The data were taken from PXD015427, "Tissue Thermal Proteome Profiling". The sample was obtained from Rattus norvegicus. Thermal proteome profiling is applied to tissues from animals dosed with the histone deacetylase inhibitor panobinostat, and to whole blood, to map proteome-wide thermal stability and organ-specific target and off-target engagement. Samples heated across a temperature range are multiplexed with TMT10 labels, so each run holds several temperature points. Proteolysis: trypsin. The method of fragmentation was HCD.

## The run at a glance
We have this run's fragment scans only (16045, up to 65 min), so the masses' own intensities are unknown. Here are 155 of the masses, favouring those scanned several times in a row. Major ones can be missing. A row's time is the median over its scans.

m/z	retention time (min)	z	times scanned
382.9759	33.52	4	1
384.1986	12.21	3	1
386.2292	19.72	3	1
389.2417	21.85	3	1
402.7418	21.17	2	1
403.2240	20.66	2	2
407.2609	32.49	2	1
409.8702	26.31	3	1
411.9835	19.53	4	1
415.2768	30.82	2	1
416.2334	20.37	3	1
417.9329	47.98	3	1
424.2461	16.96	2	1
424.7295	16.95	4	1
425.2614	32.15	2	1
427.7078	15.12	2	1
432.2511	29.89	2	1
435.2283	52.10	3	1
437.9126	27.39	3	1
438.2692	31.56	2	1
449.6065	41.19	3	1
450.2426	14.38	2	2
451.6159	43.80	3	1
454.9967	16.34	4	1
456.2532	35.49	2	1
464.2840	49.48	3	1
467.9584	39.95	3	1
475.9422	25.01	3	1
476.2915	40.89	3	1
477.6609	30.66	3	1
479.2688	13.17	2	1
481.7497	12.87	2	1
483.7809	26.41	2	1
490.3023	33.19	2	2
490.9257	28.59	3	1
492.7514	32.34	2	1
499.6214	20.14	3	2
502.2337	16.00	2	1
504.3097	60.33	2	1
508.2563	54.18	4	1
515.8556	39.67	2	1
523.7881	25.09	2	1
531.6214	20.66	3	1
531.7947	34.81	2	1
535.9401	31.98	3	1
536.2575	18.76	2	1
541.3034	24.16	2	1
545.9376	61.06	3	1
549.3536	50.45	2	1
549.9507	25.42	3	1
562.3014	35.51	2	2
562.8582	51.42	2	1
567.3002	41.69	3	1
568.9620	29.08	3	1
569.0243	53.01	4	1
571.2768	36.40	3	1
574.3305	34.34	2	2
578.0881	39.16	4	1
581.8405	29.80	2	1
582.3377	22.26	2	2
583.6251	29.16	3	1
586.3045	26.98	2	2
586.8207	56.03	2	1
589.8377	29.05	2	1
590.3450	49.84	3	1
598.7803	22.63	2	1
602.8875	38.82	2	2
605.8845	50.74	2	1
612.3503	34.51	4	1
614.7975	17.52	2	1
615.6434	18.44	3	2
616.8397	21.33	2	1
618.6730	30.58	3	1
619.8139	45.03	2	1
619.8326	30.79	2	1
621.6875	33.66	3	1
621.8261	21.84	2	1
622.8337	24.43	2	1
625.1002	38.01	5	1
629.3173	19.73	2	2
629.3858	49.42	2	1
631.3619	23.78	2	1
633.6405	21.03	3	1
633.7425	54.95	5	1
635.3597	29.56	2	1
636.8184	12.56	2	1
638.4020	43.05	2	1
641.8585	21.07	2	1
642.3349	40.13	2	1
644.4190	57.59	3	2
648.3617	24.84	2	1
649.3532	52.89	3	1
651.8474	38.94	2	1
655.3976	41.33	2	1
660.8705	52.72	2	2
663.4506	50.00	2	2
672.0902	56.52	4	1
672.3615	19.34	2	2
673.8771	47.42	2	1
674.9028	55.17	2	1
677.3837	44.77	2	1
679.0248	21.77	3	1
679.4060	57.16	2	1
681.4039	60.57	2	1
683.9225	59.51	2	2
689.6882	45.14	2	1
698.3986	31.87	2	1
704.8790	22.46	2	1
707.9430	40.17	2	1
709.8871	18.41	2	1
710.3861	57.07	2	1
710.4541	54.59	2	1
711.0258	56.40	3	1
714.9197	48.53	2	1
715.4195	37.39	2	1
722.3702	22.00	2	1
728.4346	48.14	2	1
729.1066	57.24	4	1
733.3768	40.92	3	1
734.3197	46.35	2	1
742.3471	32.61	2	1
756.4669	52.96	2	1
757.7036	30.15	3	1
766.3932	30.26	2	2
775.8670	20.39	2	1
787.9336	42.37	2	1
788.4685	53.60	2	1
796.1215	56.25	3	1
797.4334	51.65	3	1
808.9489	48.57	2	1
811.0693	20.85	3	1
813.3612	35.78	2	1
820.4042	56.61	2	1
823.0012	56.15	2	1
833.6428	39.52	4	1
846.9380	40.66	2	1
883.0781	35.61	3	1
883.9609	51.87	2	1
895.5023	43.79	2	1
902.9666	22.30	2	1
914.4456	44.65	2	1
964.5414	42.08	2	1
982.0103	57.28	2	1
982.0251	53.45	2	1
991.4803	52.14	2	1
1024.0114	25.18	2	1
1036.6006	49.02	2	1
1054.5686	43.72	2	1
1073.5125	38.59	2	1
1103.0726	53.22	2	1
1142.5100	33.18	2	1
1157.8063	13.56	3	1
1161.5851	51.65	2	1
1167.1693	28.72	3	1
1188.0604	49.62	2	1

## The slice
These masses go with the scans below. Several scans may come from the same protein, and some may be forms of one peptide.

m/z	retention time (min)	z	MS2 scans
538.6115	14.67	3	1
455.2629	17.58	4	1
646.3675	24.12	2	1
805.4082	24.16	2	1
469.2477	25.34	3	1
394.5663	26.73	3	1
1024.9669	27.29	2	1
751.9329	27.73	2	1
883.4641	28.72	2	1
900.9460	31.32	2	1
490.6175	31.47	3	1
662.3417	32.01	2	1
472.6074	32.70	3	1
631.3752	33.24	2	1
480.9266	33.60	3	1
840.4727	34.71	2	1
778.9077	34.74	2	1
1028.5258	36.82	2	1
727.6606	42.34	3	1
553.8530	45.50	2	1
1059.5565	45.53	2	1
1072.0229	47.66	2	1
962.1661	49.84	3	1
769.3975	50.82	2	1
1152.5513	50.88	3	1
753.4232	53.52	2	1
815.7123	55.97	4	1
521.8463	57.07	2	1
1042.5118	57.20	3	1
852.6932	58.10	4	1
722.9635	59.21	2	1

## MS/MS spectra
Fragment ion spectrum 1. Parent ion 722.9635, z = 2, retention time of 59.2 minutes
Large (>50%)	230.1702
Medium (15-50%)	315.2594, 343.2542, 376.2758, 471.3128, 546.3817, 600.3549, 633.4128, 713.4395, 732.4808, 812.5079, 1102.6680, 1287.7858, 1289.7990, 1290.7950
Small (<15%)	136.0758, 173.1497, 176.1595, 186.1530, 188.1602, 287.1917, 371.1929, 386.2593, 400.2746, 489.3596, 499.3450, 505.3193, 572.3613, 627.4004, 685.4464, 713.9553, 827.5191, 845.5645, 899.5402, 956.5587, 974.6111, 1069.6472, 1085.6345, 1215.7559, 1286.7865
Annotation: 230.17 intact tag; 315.26 a1+; 343.25 b1+; 371.19 int(QEL); 376.28 y1+; 471.31 b2+; 489.36 y2+; 546.38 y3+; 572.36 a3+; 600.35 b3+; 633.41 y4+; 685.45 a4+; 713.44 b4+; 713.96 precursor-H2O++; 732.48 y5+; 812.51 b5+; 845.56 y6+; 899.54 b6+; 956.56 b7+; 974.61 y7+; 1069.65 b8+; 1085.63 y8-NH3+; 1102.67 y8+
Putative peptide: (tmt)-IQELVSGLK(tmt)
Reliability: 99%
Other contenders: none in contention
Protein: Serpin family A member 3M (Serpina3m, F1LR92)

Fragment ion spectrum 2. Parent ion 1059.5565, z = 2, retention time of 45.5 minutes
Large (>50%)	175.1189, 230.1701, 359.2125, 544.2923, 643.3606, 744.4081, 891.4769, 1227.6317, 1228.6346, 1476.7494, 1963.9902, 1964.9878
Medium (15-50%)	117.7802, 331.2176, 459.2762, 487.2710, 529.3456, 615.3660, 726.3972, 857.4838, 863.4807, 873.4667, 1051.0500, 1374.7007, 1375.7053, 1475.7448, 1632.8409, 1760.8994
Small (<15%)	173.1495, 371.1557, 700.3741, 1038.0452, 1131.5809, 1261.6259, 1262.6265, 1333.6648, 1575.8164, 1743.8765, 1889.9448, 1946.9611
Annotation: 175.12 y1+; 230.17 intact tag; 331.22 a1+; 359.21 b1+; 371.16 int(PSGE); 459.28 a2+; 487.27 b2+; 529.35 y4+; 544.29 b3+; 615.37 a4+; 643.36 b4+; 726.40 b5-H2O+; 744.41 b5+; 857.48 y7+; 863.48 a6+; 873.47 b6-H2O+; 891.48 b6+; 1051.05 precursor-NH3++; 1227.63 y11+; 1228.63 y11+ M+1; 1261.63 b10+; 1262.63 b10+ M+1; 1374.70 y12+; 1475.74 y13+
Putative peptide: (tmt)-EQGVTFPSGEAQEQLIR
Reliability: 99%
Other contenders: none in contention
Protein: Fatty acid synthase (Fasn, P12785)

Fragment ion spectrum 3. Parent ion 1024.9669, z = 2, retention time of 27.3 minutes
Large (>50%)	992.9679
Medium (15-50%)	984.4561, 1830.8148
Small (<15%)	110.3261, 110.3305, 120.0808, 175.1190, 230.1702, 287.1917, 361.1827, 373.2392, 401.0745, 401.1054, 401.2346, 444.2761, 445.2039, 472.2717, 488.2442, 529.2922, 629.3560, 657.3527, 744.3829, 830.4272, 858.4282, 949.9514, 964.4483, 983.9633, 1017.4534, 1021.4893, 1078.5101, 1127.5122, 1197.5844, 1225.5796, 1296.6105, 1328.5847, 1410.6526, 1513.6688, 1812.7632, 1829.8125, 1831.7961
Annotation: 120.08 immonium F; 175.12 y1+; 230.17 intact tag; 287.19 b1+; 373.24 a2+; 401.23 b2+; 444.28 a3+; 472.27 b3+; 488.24 y4-CH4SO+; 529.29 b4+; 629.36 a5+; 657.35 b5+; 744.38 b6+; 830.43 a7+; 858.43 b7+; 964.45 y9-CH4SO+; 992.97 precursor-CH4SO++; 1021.49 b8+; 1078.51 b9+; 1127.51 y10-CH4SO+; 1197.58 a10+; 1225.58 b10+; 1296.61 b11+; 1328.58 y12-CH4SO+; 1410.65 b12+; 1513.67 y14-CH4SO+
Putative peptide: (tmt)-GNAGQSNYGFANSTM(ox)ER
Reliability: 99%
Other contenders: none in contention
Protein: Fatty acid synthase (Fasn, P12785)

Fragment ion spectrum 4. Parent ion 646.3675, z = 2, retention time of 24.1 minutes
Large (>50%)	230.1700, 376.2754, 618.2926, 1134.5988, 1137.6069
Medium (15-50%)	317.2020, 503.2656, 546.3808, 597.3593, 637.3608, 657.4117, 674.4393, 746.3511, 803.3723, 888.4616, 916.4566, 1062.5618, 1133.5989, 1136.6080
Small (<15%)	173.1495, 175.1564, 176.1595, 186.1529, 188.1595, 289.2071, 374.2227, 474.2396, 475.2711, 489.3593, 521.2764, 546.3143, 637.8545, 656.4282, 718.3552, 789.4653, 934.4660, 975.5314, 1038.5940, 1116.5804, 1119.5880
Annotation: 230.17 intact tag; 289.21 a1+; 317.20 b1+; 374.22 b2+; 376.28 y1+; 475.27 a3+; 489.36 y2+; 503.27 b3+; 546.38 y3+; 618.29 b4+; 637.36 precursor-H2O++; 637.85 precursor-NH3++; 656.43 y4-H2O+; 657.41 y4-NH3+; 674.44 y4+; 718.36 a5+; 746.35 b5+; 789.47 y5+; 803.37 b6+; 888.46 a7+; 916.46 b7+; 975.53 y7+
Putative peptide: (tmt)-SGEDQGIK(tmt)
Reliability: 99%
Other contenders: none in contention
Protein: Death-inducer obliterator 1 (Dido1, A0A8I5ZXE0)

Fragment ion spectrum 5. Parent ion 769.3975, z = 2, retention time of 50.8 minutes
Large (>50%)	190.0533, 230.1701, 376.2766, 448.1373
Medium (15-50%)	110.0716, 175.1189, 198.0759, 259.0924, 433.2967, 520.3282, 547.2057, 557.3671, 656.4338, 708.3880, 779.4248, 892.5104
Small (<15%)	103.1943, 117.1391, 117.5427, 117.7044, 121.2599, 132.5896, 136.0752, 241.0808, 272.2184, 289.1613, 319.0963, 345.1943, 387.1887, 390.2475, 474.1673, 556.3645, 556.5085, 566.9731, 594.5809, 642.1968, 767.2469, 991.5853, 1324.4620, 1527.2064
Annotation: 190.05 b1+; 230.17 intact tag; 241.08 int(EE-H2O); 259.09 int(EE); 319.10 b2+; 376.28 y1+; 433.30 y2+; 448.14 b3+; 520.33 y3+; 547.21 b4+; 708.39 y5+; 779.42 y6+; 892.51 y7+; 991.59 y8+
Putative peptide: (ac)-M(ox)EEVVIAGMSGK(tmt)
Reliability: 99%
Other contenders: none in contention
Protein: Fatty acid synthase (Fasn, P12785)

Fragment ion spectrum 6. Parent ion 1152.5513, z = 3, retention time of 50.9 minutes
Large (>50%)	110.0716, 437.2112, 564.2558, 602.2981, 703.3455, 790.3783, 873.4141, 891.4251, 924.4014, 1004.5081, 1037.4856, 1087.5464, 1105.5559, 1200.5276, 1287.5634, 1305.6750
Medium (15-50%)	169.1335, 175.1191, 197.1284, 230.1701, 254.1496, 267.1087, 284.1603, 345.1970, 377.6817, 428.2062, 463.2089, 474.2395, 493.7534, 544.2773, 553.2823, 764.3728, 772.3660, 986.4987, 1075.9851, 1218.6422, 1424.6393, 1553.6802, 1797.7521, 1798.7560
Annotation: 110.07 immonium H; 169.13 int(PV-CO); 175.12 y1+; 197.13 int(PV); 230.17 intact tag; 254.15 int(PVG); 267.11 int(EH); 284.16 int(SPV); 345.20 b1+; 463.21 y3+; 474.24 b2+; 564.26 y4+; 602.30 b4+; 703.35 b5+; 764.37 y6+; 772.37 b6-H2O+; 790.38 b6+; 873.41 b7-H2O+; 891.43 b7+; 924.40 y7+; 986.50 b8-H2O+; 1004.51 b8+; 1037.49 y8+; 1087.55 b9-H2O+; 1105.56 b9+; 1218.64 b10+; 1305.68 b11+; 1424.64 y11+; 1553.68 y12+; 1797.75 y14+; 1798.76 y14+ M+1
Putative peptide: (tmt)-DEGATSTLTLSPVGVEDEHSYLC(cam)TVTC(cam)QR as its M+1 isotope
Reliability: 99%
Other contenders: none in contention
Protein: Vascular cell adhesion protein 1 (Vcam1, P29534)

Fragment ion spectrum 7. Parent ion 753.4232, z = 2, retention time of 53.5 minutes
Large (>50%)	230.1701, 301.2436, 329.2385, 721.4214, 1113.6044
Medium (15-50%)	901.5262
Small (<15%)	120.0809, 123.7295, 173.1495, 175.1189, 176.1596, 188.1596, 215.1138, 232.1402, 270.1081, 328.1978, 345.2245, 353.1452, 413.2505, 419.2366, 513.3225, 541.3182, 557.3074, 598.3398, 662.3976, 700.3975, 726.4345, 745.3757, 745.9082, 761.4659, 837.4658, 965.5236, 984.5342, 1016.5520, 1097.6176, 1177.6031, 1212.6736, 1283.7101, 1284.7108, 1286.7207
Annotation: 120.08 immonium F; 175.12 y1+; 215.11 y2-NH3+; 230.17 intact tag; 232.14 y2+; 270.11 int(PDG); 301.24 a1+; 328.20 y3-NH3+; 329.24 b1+; 345.22 y3+; 513.32 a3+; 541.32 b3+; 598.34 b4+; 662.40 y6+; 721.42 precursor-CH4SO++; 745.38 b5+; 761.47 y7+; 837.47 b7-CH4SO+; 901.53 y9-CH4SO+; 965.52 y9+; 984.53 b8-CH4SO+; 1016.55 y10-CH4SO+; 1097.62 b9-CH4SO+; 1113.60 y11-CH4SO+; 1177.60 y11+
Putative peptide: (tmt)-VPDGM(ox)VGFIIGR
Reliability: 99%
Other contenders: none in contention
Protein: Far upstream element-binding protein 1 (Fubp1, Q32PX7)

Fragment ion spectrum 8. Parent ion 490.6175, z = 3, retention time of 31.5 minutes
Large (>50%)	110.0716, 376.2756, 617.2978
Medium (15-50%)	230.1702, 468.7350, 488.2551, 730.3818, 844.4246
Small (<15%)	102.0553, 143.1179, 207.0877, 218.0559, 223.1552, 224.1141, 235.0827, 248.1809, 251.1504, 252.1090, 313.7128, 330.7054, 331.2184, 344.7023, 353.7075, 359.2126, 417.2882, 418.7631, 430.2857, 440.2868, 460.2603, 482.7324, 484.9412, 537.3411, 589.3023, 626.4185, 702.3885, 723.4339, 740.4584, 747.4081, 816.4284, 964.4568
Annotation: 102.06 immonium E; 110.07 immonium H; 223.16 int(HL-CO); 224.11 int(NH-CO); 230.17 intact tag; 251.15 int(HL); 252.11 int(NH); 313.71 y3++; 331.22 a1+; 359.21 b1+; 376.28 y1+; 418.76 y5-NH3++; 460.26 a2+; 482.73 b6-NH3++; 484.94 precursor-NH3+++; 488.26 b2+; 589.30 a3+; 617.30 b3+; 626.42 y3+; 702.39 a4+; 723.43 y4-NH3+; 730.38 b4+; 740.46 y4+; 816.43 a5+; 844.42 b5+; 964.46 b6-NH3+
Putative peptide: (tmt)-EEEINHLK(tmt)
Reliability: 98%
Other contenders: none in contention
Protein: Thyroid hormone receptor interactor 11 (Trip11, A0A8I5ZKA2)

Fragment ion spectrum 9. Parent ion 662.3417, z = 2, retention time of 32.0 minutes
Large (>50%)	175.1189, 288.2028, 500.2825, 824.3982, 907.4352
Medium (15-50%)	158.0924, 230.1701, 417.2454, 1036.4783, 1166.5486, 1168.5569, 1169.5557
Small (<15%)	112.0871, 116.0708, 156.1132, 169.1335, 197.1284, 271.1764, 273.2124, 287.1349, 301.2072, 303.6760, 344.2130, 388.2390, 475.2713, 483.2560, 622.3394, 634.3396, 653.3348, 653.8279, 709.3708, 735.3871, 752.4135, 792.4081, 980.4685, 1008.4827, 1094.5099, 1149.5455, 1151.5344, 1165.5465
Annotation: 112.09 immonium R-NH3; 158.09 y1-NH3+; 169.13 int(PV-CO); 175.12 y1+; 197.13 int(PV); 230.17 intact tag; 273.21 a1+; 287.13 y2-NH3+; 301.21 b1+; 388.24 b2+; 475.27 b3+; 483.26 y4-NH3+; 500.28 y4+; 622.34 b4+; 653.33 precursor-H2O++; 653.83 precursor-NH3++; 709.37 b5+; 824.40 b6+
Putative peptide: (tmt)-ASSFSDPVER
Reliability: 99%
Other contenders: none in contention
Protein: Oxysterol-binding protein-related protein 1 (Osbpl1a, Q8K4M9)

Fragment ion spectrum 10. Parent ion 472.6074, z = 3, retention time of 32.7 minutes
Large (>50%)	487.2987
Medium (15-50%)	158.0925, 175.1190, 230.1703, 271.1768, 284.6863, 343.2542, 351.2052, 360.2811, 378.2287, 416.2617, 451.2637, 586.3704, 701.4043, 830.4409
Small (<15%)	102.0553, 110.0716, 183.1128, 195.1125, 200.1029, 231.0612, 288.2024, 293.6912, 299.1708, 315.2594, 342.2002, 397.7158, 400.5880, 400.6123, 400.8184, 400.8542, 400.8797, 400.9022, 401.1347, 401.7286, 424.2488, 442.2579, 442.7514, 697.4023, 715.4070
Annotation: 102.06 immonium E; 158.09 y1-NH3+; 175.12 y1+; 200.10 int(AQ); 230.17 intact tag; 231.06 int(DD); 271.18 y2-NH3+; 284.69 b3-H2O++; 288.20 y2+; 293.69 b3++; 299.17 int(VAQ); 342.20 b4-H2O++; 351.21 b4++; 416.26 y3+; 487.30 y4+; 586.37 b3+; 697.40 y6-H2O+; 701.40 b4+; 715.41 y6+; 830.44 b5+
Putative peptide: LK(tmt)DDEVAQLR
Reliability: 99%
Other contenders: none in contention
Protein: L-lactate dehydrogenase B chain (Ldhb, P42123)

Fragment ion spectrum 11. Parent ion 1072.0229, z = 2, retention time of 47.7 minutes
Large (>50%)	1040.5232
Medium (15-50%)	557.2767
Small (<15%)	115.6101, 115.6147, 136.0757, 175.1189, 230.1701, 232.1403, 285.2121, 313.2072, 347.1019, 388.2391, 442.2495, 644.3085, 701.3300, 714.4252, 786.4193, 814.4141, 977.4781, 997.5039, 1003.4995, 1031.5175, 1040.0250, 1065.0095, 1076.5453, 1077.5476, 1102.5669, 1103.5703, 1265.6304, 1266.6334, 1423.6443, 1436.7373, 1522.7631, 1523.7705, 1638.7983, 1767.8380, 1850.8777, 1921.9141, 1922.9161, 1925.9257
Annotation: 136.08 immonium Y; 175.12 y1+; 230.17 intact tag; 232.14 y2+; 442.25 b2-CH4SO+; 557.28 b3-CH4SO+; 644.31 b4-CH4SO+; 701.33 b5-CH4SO+; 714.43 y7+; 814.41 b6-CH4SO+; 977.48 b7-CH4SO+; 1003.50 y9+; 1040.03 precursor-CH4SO++; 1076.55 b8-CH4SO+; 1077.55 b8-CH4SO+ M+1; 1102.57 y10+; 1103.57 y10+ M+1; 1265.63 y11+; 1266.63 y11+ M+1; 1522.76 y14+
Putative peptide: (tmt)-M(ox)EDSGIYVC(cam)EGVNLVGR
Reliability: 90%
Other contenders: none in contention
Protein: Vascular cell adhesion protein 1 (Vcam1, P29534)

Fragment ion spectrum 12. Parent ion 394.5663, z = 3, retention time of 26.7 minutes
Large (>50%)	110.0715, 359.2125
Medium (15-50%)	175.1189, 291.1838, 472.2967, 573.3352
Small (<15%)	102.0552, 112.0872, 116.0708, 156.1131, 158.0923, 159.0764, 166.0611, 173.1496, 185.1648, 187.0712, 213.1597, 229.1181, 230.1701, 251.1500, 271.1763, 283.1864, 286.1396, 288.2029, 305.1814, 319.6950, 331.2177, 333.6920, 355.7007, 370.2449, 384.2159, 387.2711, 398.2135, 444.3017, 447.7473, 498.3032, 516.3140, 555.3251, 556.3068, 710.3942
Annotation: 102.06 immonium E; 110.07 immonium H; 112.09 immonium R-NH3; 158.09 y1-NH3+; 159.08 int(GE-CO); 175.12 y1+; 185.16 int(VI-CO); 187.07 int(GE); 213.16 int(VI); 229.12 int(EV); 230.17 intact tag; 251.15 int(LH); 271.18 y2-NH3+; 286.14 int(GEV); 288.20 y2+; 305.18 b3++; 331.22 a1+; 333.69 b4++; 355.70 y6++; 359.21 b1+; 370.24 y3-NH3+; 387.27 y3+; 398.21 b5++; 444.30 a2+; 447.75 b6++; 472.30 b2+; 498.30 y4-H2O+; 516.31 y4+; 555.33 y5-H2O+; 556.31 y5-NH3+; 573.34 y5+; 710.39 y6+
Putative peptide: (tmt)-ELHGEVIR
Reliability: 99%
Other contenders: none in contention
Protein: Phosphatidylinositol 3,4,5-trisphosphate 5-phosphatase 1 (Inpp5d, P97573)

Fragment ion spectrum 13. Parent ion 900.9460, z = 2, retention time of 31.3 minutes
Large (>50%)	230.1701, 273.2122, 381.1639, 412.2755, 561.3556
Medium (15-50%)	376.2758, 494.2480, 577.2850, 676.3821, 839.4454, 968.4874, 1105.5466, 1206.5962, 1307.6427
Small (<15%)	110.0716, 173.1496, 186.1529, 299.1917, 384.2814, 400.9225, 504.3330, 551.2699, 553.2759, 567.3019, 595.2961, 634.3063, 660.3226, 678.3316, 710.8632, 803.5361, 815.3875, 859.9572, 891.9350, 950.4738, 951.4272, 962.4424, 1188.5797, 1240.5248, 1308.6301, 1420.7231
Annotation: 110.07 immonium H; 230.17 intact tag; 376.28 y1+; 381.16 b1+; 494.25 b2+; 504.33 y2+; 553.28 y7++; 561.36 y3+; 567.30 a3+; 577.29 b3-H2O+; 595.30 b3+; 676.38 y4+; 678.33 b4-H2O+; 710.86 y10++; 815.39 b5-H2O+; 839.45 y5+; 891.94 precursor-H2O++; 950.47 y6-H2O+; 962.44 b6+; 968.49 y6+; 1105.55 y7+; 1188.58 y8-H2O+; 1206.60 y8+; 1240.52 b8+; 1307.64 y9+; 1420.72 y10+
Putative peptide: (tmt)-C(triox)LTTHEYDGQK(tmt)
Reliability: 90%
Other contenders: none in contention
Protein: Flavin reductase (NADPH) (Blvrb, A0A8I5ZUN1)

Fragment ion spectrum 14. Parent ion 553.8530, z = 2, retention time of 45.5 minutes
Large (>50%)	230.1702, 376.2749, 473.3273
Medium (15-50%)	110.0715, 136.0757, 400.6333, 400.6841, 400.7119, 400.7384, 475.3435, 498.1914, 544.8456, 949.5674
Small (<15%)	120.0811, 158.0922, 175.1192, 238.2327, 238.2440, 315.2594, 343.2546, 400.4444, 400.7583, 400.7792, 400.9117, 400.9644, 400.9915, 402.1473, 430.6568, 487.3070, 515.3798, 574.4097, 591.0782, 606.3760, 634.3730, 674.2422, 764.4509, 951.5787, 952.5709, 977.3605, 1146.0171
Annotation: no assignments
Putative peptide: unassigned

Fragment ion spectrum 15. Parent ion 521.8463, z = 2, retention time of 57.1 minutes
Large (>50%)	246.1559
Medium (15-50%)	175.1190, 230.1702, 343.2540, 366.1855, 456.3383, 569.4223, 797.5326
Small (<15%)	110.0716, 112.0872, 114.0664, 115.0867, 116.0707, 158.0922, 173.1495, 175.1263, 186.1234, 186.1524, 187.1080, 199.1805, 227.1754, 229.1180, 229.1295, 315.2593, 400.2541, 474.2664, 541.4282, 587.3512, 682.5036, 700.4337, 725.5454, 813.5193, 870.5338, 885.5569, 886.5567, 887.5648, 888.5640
Annotation: 112.09 immonium R-NH3; 158.09 y1-NH3+; 175.12 y1+; 199.18 int(LI-CO); 227.18 int(LI); 229.12 int(LD); 229.13 y2-NH3+; 230.17 intact tag; 246.16 y2+; 315.26 a1+; 343.25 b1+; 456.34 b2+; 474.27 y4+; 541.43 a3+; 569.42 b3+; 587.35 y5+; 682.50 b4+; 700.43 y6+; 797.53 b5+
Putative peptide: (tmt)-LLILDAR
Reliability: 99%
Other contenders: none in contention
Protein: Phosphatidylinositol-3,5-bisphosphate 3-phosphatase MTMR3 (Mtmr3, Q5PQT2)

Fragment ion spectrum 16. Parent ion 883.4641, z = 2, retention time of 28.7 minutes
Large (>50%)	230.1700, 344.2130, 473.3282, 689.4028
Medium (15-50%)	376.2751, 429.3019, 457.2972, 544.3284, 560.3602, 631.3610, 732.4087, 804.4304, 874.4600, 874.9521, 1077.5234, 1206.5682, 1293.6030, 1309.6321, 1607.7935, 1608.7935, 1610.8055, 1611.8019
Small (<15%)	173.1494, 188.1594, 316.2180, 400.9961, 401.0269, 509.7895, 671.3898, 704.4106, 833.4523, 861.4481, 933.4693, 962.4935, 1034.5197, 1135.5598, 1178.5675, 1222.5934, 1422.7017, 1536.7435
Annotation: 230.17 intact tag; 316.22 a1+; 344.21 b1+; 376.28 y1+; 429.30 a2+; 457.30 b2+; 473.33 y2+; 544.33 b3+; 560.36 y3+; 631.36 b4+; 671.39 y4-H2O+; 689.40 y4+; 704.41 a5+; 732.41 b5+; 804.43 y5+; 833.45 b6+; 874.46 precursor-H2O++; 874.95 precursor-NH3++; 933.47 y6+; 962.49 b7+; 1034.52 y7+; 1077.52 b8+; 1135.56 y8+; 1178.57 a9+; 1206.57 b9+; 1222.59 y9+; 1293.60 b10+; 1309.63 y10+
Putative peptide: (tmt)-NLSSTTEDESPK(tmt)
Reliability: 99%
Other contenders: none in contention
Protein: Ladinin 1 (Lad1, G3V779)

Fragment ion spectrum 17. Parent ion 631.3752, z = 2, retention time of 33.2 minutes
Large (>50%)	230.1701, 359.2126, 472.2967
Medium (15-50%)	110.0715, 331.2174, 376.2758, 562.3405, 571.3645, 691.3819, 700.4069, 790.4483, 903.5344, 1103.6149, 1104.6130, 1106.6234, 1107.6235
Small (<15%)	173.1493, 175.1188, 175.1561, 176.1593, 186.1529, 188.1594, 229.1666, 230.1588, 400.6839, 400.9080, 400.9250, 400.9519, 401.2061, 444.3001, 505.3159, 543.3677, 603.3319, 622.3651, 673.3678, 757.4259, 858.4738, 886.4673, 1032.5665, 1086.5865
Annotation: 230.17 intact tag; 331.22 a1+; 359.21 b1+; 376.28 y1+; 444.30 a2+; 472.30 b2+; 505.32 y2+; 543.37 a3+; 562.34 y3+; 571.36 b3+; 622.37 precursor-H2O++; 673.37 y4-H2O+; 691.38 y4+; 700.41 b4+; 757.43 b5+; 790.45 y5+; 858.47 a6+; 886.47 b6+; 903.53 y6+
Putative peptide: (tmt)-ELVEGEK(tmt)
Reliability: 99%
Other contenders: none in contention
Protein: Ladinin 1 (Lad1, G3V779)

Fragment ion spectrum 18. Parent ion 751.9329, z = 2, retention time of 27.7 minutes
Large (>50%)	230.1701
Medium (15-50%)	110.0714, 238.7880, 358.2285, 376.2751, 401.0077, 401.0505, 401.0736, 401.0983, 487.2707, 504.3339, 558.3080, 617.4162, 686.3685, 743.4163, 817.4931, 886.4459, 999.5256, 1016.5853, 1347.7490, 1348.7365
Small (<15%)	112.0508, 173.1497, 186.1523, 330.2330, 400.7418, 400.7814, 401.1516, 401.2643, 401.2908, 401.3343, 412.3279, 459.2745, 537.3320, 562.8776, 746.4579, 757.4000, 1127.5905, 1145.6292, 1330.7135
Annotation: 230.17 intact tag; 330.23 a1+; 358.23 b1+; 376.28 y1+; 400.74 y5-NH3++; 459.27 a2+; 487.27 b2+; 504.33 y2+; 558.31 b3+; 617.42 y3+; 686.37 b4+; 743.42 precursor-NH3++; 746.46 y4+; 757.40 b5+; 817.49 y5+; 886.45 b6+; 999.53 b7+; 1016.59 y7+; 1127.59 b8+; 1145.63 y8+
Putative peptide: (tmt)-QEAQAEIQK(tmt)
Reliability: 99%
Other contenders: none in contention
Protein: Diaphanous-related formin 2 (Diaph2, A0A8I5ZUN2)

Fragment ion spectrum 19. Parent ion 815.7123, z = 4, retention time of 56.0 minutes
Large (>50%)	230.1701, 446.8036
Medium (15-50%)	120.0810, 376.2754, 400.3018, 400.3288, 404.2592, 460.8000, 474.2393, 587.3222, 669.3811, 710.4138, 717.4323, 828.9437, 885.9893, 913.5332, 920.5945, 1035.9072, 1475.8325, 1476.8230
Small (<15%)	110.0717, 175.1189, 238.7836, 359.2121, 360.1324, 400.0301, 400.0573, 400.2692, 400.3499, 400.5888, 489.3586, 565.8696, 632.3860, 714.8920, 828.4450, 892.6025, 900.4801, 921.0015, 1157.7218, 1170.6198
Annotation: 230.17 intact tag; 376.28 y1+; 404.26 b3++; 460.80 b4++; 565.87 b6++; 828.45 y10++; 828.94 y10++ M+1; 892.60 a4+; 920.59 b4+
Putative peptide: (tmt)-K(tmt)YGIPLC(cam)QAILDETK(tmt)GDYEK(tmt) as its M+2 isotope
Reliability: 65%
Other contenders: (tmt)-K(tmt)YGIPLC(cam)Q(deam)AILDETK(tmt)GDYEK(tmt) as its M+1 isotope (20%)
The 1 Da shift has two readings: isotope or deamidation.
Protein: Annexin A1 (Anxa1, P07150)

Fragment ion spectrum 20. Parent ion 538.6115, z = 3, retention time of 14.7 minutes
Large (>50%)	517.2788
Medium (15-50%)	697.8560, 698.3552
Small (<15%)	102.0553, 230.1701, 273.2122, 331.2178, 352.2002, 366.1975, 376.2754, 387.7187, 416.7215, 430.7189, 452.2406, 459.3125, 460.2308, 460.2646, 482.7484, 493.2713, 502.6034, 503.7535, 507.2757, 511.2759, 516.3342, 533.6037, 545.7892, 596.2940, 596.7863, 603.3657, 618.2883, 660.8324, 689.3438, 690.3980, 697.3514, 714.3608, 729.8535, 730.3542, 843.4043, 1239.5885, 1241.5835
Annotation: 102.06 immonium E; 230.17 intact tag; 331.22 b1+; 366.20 b4++; 376.28 y1+; 430.72 b5++; 459.31 y2-CH4SO+; 460.26 b2+; 516.33 y3-CH4SO+; 517.28 precursor-CH4SO+++; 603.37 y4-CH4SO+; 690.40 y5-CH4SO+; 714.36 b4-NH3+; 843.40 b5-NH3+
Putative peptide: (tmt)-TERDESSGM(ox)K(tmt)
Reliability: 90%
Other contenders: none in contention
Protein: Phosphatidylinositol 3,4,5-trisphosphate 5-phosphatase 1 (Inpp5d, P97573)

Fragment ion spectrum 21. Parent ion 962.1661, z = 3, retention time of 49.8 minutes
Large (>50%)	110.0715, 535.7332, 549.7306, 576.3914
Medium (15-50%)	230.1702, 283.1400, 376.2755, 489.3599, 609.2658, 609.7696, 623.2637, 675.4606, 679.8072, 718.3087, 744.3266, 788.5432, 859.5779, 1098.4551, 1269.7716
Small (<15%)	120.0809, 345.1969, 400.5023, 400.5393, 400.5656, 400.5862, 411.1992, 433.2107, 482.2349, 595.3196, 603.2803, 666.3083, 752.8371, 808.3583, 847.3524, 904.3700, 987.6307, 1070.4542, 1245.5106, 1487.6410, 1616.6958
Annotation: 110.07 immonium H; 120.08 immonium F; 230.17 intact tag; 283.14 int(QPG); 345.20 b1+; 376.28 y1+; 411.20 int(QPGQ); 482.23 int(PGQQA); 489.36 y2+; 549.73 b8++; 576.39 y3+; 595.32 int(PGQQAL); 603.28 b3+; 623.26 b9++; 675.46 y4+; 679.81 b10++; 718.31 b4+; 744.33 b11++; 788.54 y5+; 808.36 b12++; 847.35 b5+; 859.58 y6+; 904.37 b6+; 987.63 y7+; 1070.45 a8+; 1098.46 b8+; 1245.51 b9+; 1269.77 y10+; 1487.64 b11+
Putative peptide: (tmt)-DEEDEGGHFLEQPGQQALVSLK(tmt)
Reliability: 99%
Other contenders: none in contention
Protein: Lymphocyte-specific protein 1 (Lsp1, A0A8I5ZYW3)

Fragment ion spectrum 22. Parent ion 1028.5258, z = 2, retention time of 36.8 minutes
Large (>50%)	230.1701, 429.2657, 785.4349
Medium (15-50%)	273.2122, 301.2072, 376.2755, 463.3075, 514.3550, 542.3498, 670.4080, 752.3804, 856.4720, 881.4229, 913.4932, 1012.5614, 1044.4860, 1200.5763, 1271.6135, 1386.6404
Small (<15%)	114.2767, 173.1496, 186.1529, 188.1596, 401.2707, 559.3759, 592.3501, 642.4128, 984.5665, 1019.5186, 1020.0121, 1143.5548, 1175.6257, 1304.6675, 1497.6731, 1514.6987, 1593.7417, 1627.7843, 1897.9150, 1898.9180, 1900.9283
Annotation: 230.17 intact tag; 273.21 a1+; 301.21 b1+; 376.28 y1+; 401.27 a2+; 429.27 b2+; 463.31 y2+; 514.36 a3+; 542.35 b3+; 592.35 y3+; 642.41 a4+; 670.41 b4+; 752.38 y4+; 785.43 b5+; 856.47 b6+; 881.42 y5+; 913.49 b7+; 984.57 a8+; 1012.56 b8+; 1019.52 precursor-H2O++; 1020.01 precursor-NH3++; 1044.49 y6+; 1143.55 y7+; 1175.63 b9+; 1200.58 y8+; 1271.61 y9+; 1304.67 b10+; 1386.64 y10+; 1497.67 y11-NH3+; 1514.70 y11+; 1593.74 b12+; 1627.78 y12+
Putative peptide: (tmt)-AQLQDAGVYEC(cam)ESK(tmt)
Reliability: 99%
Other contenders: none in contention
Protein: Vascular cell adhesion protein 1 (Vcam1, P29534)

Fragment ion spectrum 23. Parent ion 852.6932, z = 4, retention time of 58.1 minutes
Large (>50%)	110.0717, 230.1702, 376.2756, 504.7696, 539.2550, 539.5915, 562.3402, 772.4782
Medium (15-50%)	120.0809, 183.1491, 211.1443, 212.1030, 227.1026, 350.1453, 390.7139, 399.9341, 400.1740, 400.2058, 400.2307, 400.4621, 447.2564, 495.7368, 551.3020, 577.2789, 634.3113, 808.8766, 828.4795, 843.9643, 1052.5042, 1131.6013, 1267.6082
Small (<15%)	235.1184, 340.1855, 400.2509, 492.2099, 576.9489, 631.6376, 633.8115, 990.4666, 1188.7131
Annotation: 110.07 immonium H; 230.17 intact tag; 350.15 int(PHD); 376.28 y1+; 495.74 b7++; 539.26 b12+++; 539.59 b12+++ M+1; 562.34 y3+; 576.95 b13+++; 577.28 b13+++ M+1; 633.81 b9++; 634.31 b9++ M+1; 772.48 y5+; 990.47 b7+
Putative peptide: (tmt)-TRDDSADYIPHDIYVIGTQEDPLGEK(tmt) as its M+2 isotope
Reliability: 80%
Other contenders: none in contention
Protein: Phosphatidylinositol 3,4,5-trisphosphate 5-phosphatase 1 (Inpp5d, P97573), if the peptide is right

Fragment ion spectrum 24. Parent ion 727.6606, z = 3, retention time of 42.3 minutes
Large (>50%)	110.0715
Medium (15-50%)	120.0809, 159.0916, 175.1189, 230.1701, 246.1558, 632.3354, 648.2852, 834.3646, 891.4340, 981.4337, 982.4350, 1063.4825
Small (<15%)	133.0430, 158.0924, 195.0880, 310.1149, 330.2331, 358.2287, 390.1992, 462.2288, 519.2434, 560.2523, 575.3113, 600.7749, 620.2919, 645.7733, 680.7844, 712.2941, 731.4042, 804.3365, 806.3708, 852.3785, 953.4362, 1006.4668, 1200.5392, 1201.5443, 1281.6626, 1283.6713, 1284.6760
Annotation: 110.07 immonium H; 120.08 immonium F; 133.04 immonium C(cam); 158.09 y1-NH3+; 159.09 immonium W; 175.12 y1+; 195.09 int(HG); 230.17 intact tag; 246.16 y2+; 310.11 int(HGD); 390.20 b1+; 462.23 y4+; 519.24 b2+; 575.31 y5+; 600.77 y11++; 620.29 a3+; 632.34 y6+; 645.77 b8++; 648.29 b3+; 731.40 y7+; 806.37 a4+; 834.36 b4+; 891.43 y8+; 953.44 a5+; 981.43 b5+; 982.44 b5+ M+1; 1006.47 y9+; 1063.48 y10+; 1200.54 y11+; 1201.54 y11+ M+1
Putative peptide: (tmt)-C(cam)EEWFHGDC(cam)VGISEAR
Reliability: 99%
Other contenders: none in contention
Protein: Death-inducer obliterator 1 (Dido1, A0A8I5ZXE0)

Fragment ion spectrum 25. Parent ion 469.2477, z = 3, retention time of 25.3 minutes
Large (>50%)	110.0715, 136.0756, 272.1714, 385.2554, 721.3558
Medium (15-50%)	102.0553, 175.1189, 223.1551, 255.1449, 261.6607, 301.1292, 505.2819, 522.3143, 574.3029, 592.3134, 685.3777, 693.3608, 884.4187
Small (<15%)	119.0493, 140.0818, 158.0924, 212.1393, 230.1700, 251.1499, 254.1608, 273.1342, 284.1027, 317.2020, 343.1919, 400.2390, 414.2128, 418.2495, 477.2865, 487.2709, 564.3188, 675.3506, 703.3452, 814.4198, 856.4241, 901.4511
Annotation: 102.06 immonium E; 110.07 immonium H; 136.08 immonium Y; 158.09 y1-NH3+; 175.12 y1+; 223.16 int(HI-CO); 230.17 intact tag; 251.15 int(HI); 254.16 y2-H2O+; 255.14 y2-NH3+; 261.66 y4++; 272.17 y2+; 273.13 int(YH-CO); 301.13 int(YH); 317.20 b1+; 343.19 y5++; 385.26 y3+; 400.24 b2-H2O+; 414.21 int(YHI); 418.25 b2+; 477.29 a3+; 487.27 b3-H2O+; 505.28 b3+; 522.31 y4+; 564.32 a4+; 574.30 b4-H2O+; 592.31 b4+; 685.38 y5+; 693.36 a5+; 703.35 b5-H2O+; 721.36 b5+; 814.42 y6+; 856.42 a6+; 884.42 b6+; 901.45 y7+
Putative peptide: (tmt)-STSSEYHIPR
Reliability: 99%
Other contenders: none in contention
Protein: High affinity immunoglobulin gamma Fc receptor I (Fcgr1a, A0A0B4J2J0)

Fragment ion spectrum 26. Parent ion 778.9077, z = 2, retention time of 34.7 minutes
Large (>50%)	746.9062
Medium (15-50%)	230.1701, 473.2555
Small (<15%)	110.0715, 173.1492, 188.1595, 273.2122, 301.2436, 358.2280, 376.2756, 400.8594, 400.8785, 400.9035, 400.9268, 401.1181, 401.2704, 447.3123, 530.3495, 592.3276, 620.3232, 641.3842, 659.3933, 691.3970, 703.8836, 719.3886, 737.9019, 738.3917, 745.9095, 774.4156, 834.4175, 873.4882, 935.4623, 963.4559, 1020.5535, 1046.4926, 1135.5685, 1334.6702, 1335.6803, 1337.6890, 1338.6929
Annotation: 230.17 intact tag; 358.23 b1+; 376.28 y1+; 447.31 y2+; 473.26 b2+; 530.35 y3-CH4SO+; 592.33 a3+; 620.32 b3+; 659.39 y4-CH4SO+; 691.40 a4+; 719.39 b4+; 746.91 precursor-CH4SO++; 774.42 y5-CH4SO+; 834.42 b5+; 873.49 y6-CH4SO+; 935.46 a6+; 963.46 b6+; 1020.55 y7-CH4SO+; 1046.49 b7-CH4SO+
Putative peptide: (tmt)-QDFVDEM(ox)AK(tmt)
Reliability: 99%
Other contenders: none in contention
Protein: Vascular cell adhesion protein 1 (Vcam1, P29534)

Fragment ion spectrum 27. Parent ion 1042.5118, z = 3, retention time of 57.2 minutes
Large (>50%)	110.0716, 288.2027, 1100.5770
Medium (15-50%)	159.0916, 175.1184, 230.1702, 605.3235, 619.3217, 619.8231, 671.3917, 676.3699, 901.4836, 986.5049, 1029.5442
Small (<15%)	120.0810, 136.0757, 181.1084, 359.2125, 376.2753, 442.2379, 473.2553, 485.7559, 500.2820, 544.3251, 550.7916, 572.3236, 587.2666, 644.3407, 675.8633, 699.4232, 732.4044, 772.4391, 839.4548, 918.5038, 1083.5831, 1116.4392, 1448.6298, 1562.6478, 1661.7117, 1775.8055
Annotation: 110.07 immonium H; 175.12 y1+; 230.17 intact tag; 288.20 y2+; 359.21 b1+; 473.26 b2+; 500.28 y4+; 544.33 a3+; 572.32 b3+; 619.32 b9++; 619.82 b9++ M+1; 671.39 b4+; 675.86 b10++; 676.37 b10++ M+1; 732.40 b11++; 772.44 b5+; 839.45 b13++; 901.48 b6+; 986.50 y8+; 1029.54 b7+; 1100.58 b8+; 1562.65 y13+; 1661.71 y14+
Putative peptide: (tmt)-ENVVTEQAHILVDC(cam)GEDNLC(cam)VPDLR as its M+1 isotope
Reliability: 99%
Other contenders: none in contention
Protein: Integrin alpha-8 (Itga8, F7F1E3)

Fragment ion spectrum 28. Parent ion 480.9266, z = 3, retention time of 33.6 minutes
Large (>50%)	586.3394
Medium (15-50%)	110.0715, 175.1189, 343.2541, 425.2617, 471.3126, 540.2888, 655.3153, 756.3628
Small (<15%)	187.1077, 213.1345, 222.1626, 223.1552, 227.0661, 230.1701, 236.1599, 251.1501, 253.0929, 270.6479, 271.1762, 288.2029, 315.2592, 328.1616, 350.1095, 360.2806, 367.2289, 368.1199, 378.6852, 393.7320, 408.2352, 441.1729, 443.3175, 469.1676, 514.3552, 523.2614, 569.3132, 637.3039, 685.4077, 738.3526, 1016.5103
Annotation: 110.07 immonium H; 175.12 y1+; 213.13 y3++; 223.16 int(HI-CO); 230.17 intact tag; 251.15 int(HI); 253.09 int(DH); 270.65 y4++; 271.18 y2-NH3+; 288.20 y2+; 315.26 a1+; 328.16 y5++; 343.25 b1+; 368.12 int(DDH); 378.69 y6++; 408.24 y3-NH3+; 425.26 y3+; 443.32 a2+; 469.17 int(TDDH); 471.31 b2+; 523.26 y4-NH3+; 540.29 y4+; 569.31 b3-NH3+; 586.34 b3+; 637.30 y5-H2O+; 655.32 y5+; 685.41 b4+; 738.35 y6-H2O+; 756.36 y6+; 1016.51 b7+
Putative peptide: (tmt)-LQDVTDDHIR
Reliability: 99%
Other contenders: none in contention
Protein: Flavin reductase (NADPH) (Blvrb, A0A8I5ZUN1)

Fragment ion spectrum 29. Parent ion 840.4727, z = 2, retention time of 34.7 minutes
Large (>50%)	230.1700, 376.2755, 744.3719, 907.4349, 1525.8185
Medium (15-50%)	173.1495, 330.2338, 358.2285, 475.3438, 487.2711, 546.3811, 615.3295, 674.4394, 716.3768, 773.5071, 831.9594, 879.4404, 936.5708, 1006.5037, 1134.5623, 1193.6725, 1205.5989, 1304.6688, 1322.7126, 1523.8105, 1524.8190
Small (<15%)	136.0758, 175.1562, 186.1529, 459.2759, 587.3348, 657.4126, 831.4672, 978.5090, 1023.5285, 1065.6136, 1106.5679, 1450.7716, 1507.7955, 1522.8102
Annotation: 136.08 immonium Y; 230.17 intact tag; 330.23 a1+; 358.23 b1+; 376.28 y1+; 459.28 a2+; 475.34 y2+; 487.27 b2+; 546.38 y3+; 587.33 a3+; 615.33 b3+; 657.41 y4-NH3+; 674.44 y4+; 716.38 a4+; 744.37 b4+; 773.51 y5+; 831.47 precursor-H2O++; 831.96 precursor-NH3++; 879.44 a5+; 907.43 b5+; 936.57 y6+; 978.51 a6+; 1006.50 b6+; 1065.61 y7+; 1106.57 a7+; 1134.56 b7+; 1193.67 y8+; 1205.60 b8+; 1304.67 b9+; 1322.71 y9+
Putative peptide: (tmt)-QEQEYVQAVK(tmt)
Reliability: 99%
Other contenders: none in contention
Protein: Annexin A1 (Anxa1, P07150)

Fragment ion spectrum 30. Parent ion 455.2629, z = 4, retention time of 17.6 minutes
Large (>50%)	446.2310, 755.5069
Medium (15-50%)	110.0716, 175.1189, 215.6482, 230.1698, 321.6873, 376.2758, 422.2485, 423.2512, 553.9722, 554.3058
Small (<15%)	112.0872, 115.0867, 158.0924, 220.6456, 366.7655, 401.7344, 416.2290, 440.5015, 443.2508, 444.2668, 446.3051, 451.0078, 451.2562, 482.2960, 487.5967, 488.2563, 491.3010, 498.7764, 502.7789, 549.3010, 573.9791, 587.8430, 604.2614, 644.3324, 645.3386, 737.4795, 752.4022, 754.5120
Annotation: 112.09 immonium R-NH3; 230.17 intact tag; 376.28 y1+; 443.25 b7+++; 444.27 y7+++; 451.01 precursor-NH3++++; 451.26 precursor-NH3++++ M+1; 482.30 y4++; 488.26 b2+; 491.30 y2+; 587.84 y6++
Putative peptide: (tmt)-EERPNK(tmt)DDK(tmt)
Reliability: 90%
Other contenders: none in contention
Protein: THO complex subunit 2 (Thoc2, A0A0G2K8V3)

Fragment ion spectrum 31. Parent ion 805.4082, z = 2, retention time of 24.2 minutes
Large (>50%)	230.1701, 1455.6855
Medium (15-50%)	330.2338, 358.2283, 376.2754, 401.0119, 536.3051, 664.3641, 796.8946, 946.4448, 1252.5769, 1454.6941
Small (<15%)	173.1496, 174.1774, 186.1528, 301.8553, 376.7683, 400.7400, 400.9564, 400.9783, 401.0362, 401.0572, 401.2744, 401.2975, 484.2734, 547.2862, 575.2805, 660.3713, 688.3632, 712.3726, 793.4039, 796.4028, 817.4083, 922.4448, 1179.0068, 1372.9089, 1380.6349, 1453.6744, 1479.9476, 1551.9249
Annotation: 230.17 intact tag; 330.23 a1+; 358.23 b1+; 376.28 y1+; 536.31 y2+; 547.29 a3+; 575.28 b3+; 660.37 a4+; 664.36 y3+; 688.36 b4+; 793.40 y4+; 796.40 precursor-H2O++; 796.89 precursor-NH3++; 817.41 b5+; 922.44 y5+; 946.44 b6+; 1252.58 y8+
Putative peptide: (tmt)-QGC(cam)IEEQC(cam)K(tmt)
Reliability: 99%
Other contenders: none in contention
Protein: Dedicator of cytokinesis 11 (Dock11, A0A0G2JV16)

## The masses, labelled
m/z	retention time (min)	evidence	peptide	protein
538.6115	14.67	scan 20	(tmt)-TERDESSGM(ox)K(tmt)	Inpp5d
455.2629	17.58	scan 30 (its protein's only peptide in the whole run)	(tmt)-EERPNK(tmt)DDK(tmt)	Thoc2 (rests on one peptide)
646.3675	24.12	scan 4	(tmt)-SGEDQGIK(tmt)	Dido1
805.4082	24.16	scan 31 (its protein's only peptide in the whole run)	(tmt)-QGC(cam)IEEQC(cam)K(tmt)	Dock11 (rests on one peptide)
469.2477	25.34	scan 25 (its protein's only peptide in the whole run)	(tmt)-STSSEYHIPR	Fcgr1a (rests on one peptide)
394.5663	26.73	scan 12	(tmt)-ELHGEVIR	Inpp5d
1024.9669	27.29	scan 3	(tmt)-GNAGQSNYGFANSTM(ox)ER	Fasn
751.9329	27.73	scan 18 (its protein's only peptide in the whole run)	(tmt)-QEAQAEIQK(tmt)	Diaph2 (rests on one peptide)
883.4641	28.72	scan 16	(tmt)-NLSSTTEDESPK(tmt)	Lad1
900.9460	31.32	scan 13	(tmt)-C(triox)LTTHEYDGQK(tmt)	Blvrb
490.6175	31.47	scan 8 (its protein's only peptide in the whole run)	(tmt)-EEEINHLK(tmt)	Trip11 (rests on one peptide)
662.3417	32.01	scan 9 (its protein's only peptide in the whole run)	(tmt)-ASSFSDPVER	Osbpl1a (rests on one peptide)
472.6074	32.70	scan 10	LK(tmt)DDEVAQLR	Ldhb
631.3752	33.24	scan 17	(tmt)-ELVEGEK(tmt)	Lad1
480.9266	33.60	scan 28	(tmt)-LQDVTDDHIR	Blvrb
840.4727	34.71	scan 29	(tmt)-QEQEYVQAVK(tmt)	Anxa1
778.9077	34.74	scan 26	(tmt)-QDFVDEM(ox)AK(tmt)	Vcam1
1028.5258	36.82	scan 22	(tmt)-AQLQDAGVYEC(cam)ESK(tmt)	Vcam1
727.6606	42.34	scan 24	(tmt)-C(cam)EEWFHGDC(cam)VGISEAR	Dido1
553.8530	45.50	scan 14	no label	-
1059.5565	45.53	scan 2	(tmt)-EQGVTFPSGEAQEQLIR	Fasn
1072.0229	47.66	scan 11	(tmt)-M(ox)EDSGIYVC(cam)EGVNLVGR	Vcam1
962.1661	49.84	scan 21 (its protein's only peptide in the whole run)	(tmt)-DEEDEGGHFLEQPGQQALVSLK(tmt)	Lsp1 (rests on one peptide)
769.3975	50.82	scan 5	(ac)-M(ox)EEVVIAGMSGK(tmt)	Fasn
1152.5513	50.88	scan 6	(tmt)-DEGATSTLTLSPVGVEDEHSYLC(cam)TVTC(cam)QR as its M+1 isotope	Vcam1
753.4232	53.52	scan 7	(tmt)-VPDGM(ox)VGFIIGR	Fubp1
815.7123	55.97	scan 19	(tmt)-K(tmt)YGIPLC(cam)QAILDETK(tmt)GDYEK(tmt) as its M+2 isotope (uncertain)	Anxa1
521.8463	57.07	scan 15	(tmt)-LLILDAR	Mtmr3
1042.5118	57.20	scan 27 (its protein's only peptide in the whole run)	(tmt)-ENVVTEQAHILVDC(cam)GEDNLC(cam)VPDLR as its M+1 isotope	Itga8 (rests on one peptide)
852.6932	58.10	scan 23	(tmt)-TRDDSADYIPHDIYVIGTQEDPLGEK(tmt) as its M+2 isotope (uncertain)	Inpp5d, if the peptide is right
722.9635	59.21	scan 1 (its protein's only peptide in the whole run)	(tmt)-IQELVSGLK(tmt)	Serpina3m (rests on one peptide)

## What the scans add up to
- Scans 2, 3 and 5: 3 peptides of Fatty acid synthase (Fasn, P12785). These scans cover residues 1-12, 258-274 and 2021-2037 of its 2505 residues.
- Scans 4 and 24: 2 peptides of Death-inducer obliterator 1 (Dido1, A0A8I5ZXE0). These scans cover residues 285-300 and 357-364 of its 2258 residues.
- Scans 6, 11, 22 and 26: 4 peptides of Vascular cell adhesion protein 1 (Vcam1, P29534). These scans cover residues 162-170, 283-299, 361-389 and 658-671 of its 739 residues.
- Scans 12 and 20: 2 peptides of Phosphatidylinositol 3,4,5-trisphosphate 5-phosphatase 1 (Inpp5d, P97573). These scans cover residues 221-228 and 872-881 of its 1190 residues. Scan 23 may belong here too.
- Scans 13 and 28: 2 peptides of Flavin reductase (NADPH) (Blvrb, A0A8I5ZUN1). These scans cover residues 125-134 and 188-198 of its 216 residues.
- Scans 16 and 17: 2 peptides of Ladinin 1 (Lad1, G3V779). These scans cover residues 72-83 and 199-205 of its 555 residues.
- Scans 19 and 29: 2 peptides of Annexin A1 (Anxa1, P07150). These scans cover residues 17-26 and 318-337 of its 346 residues.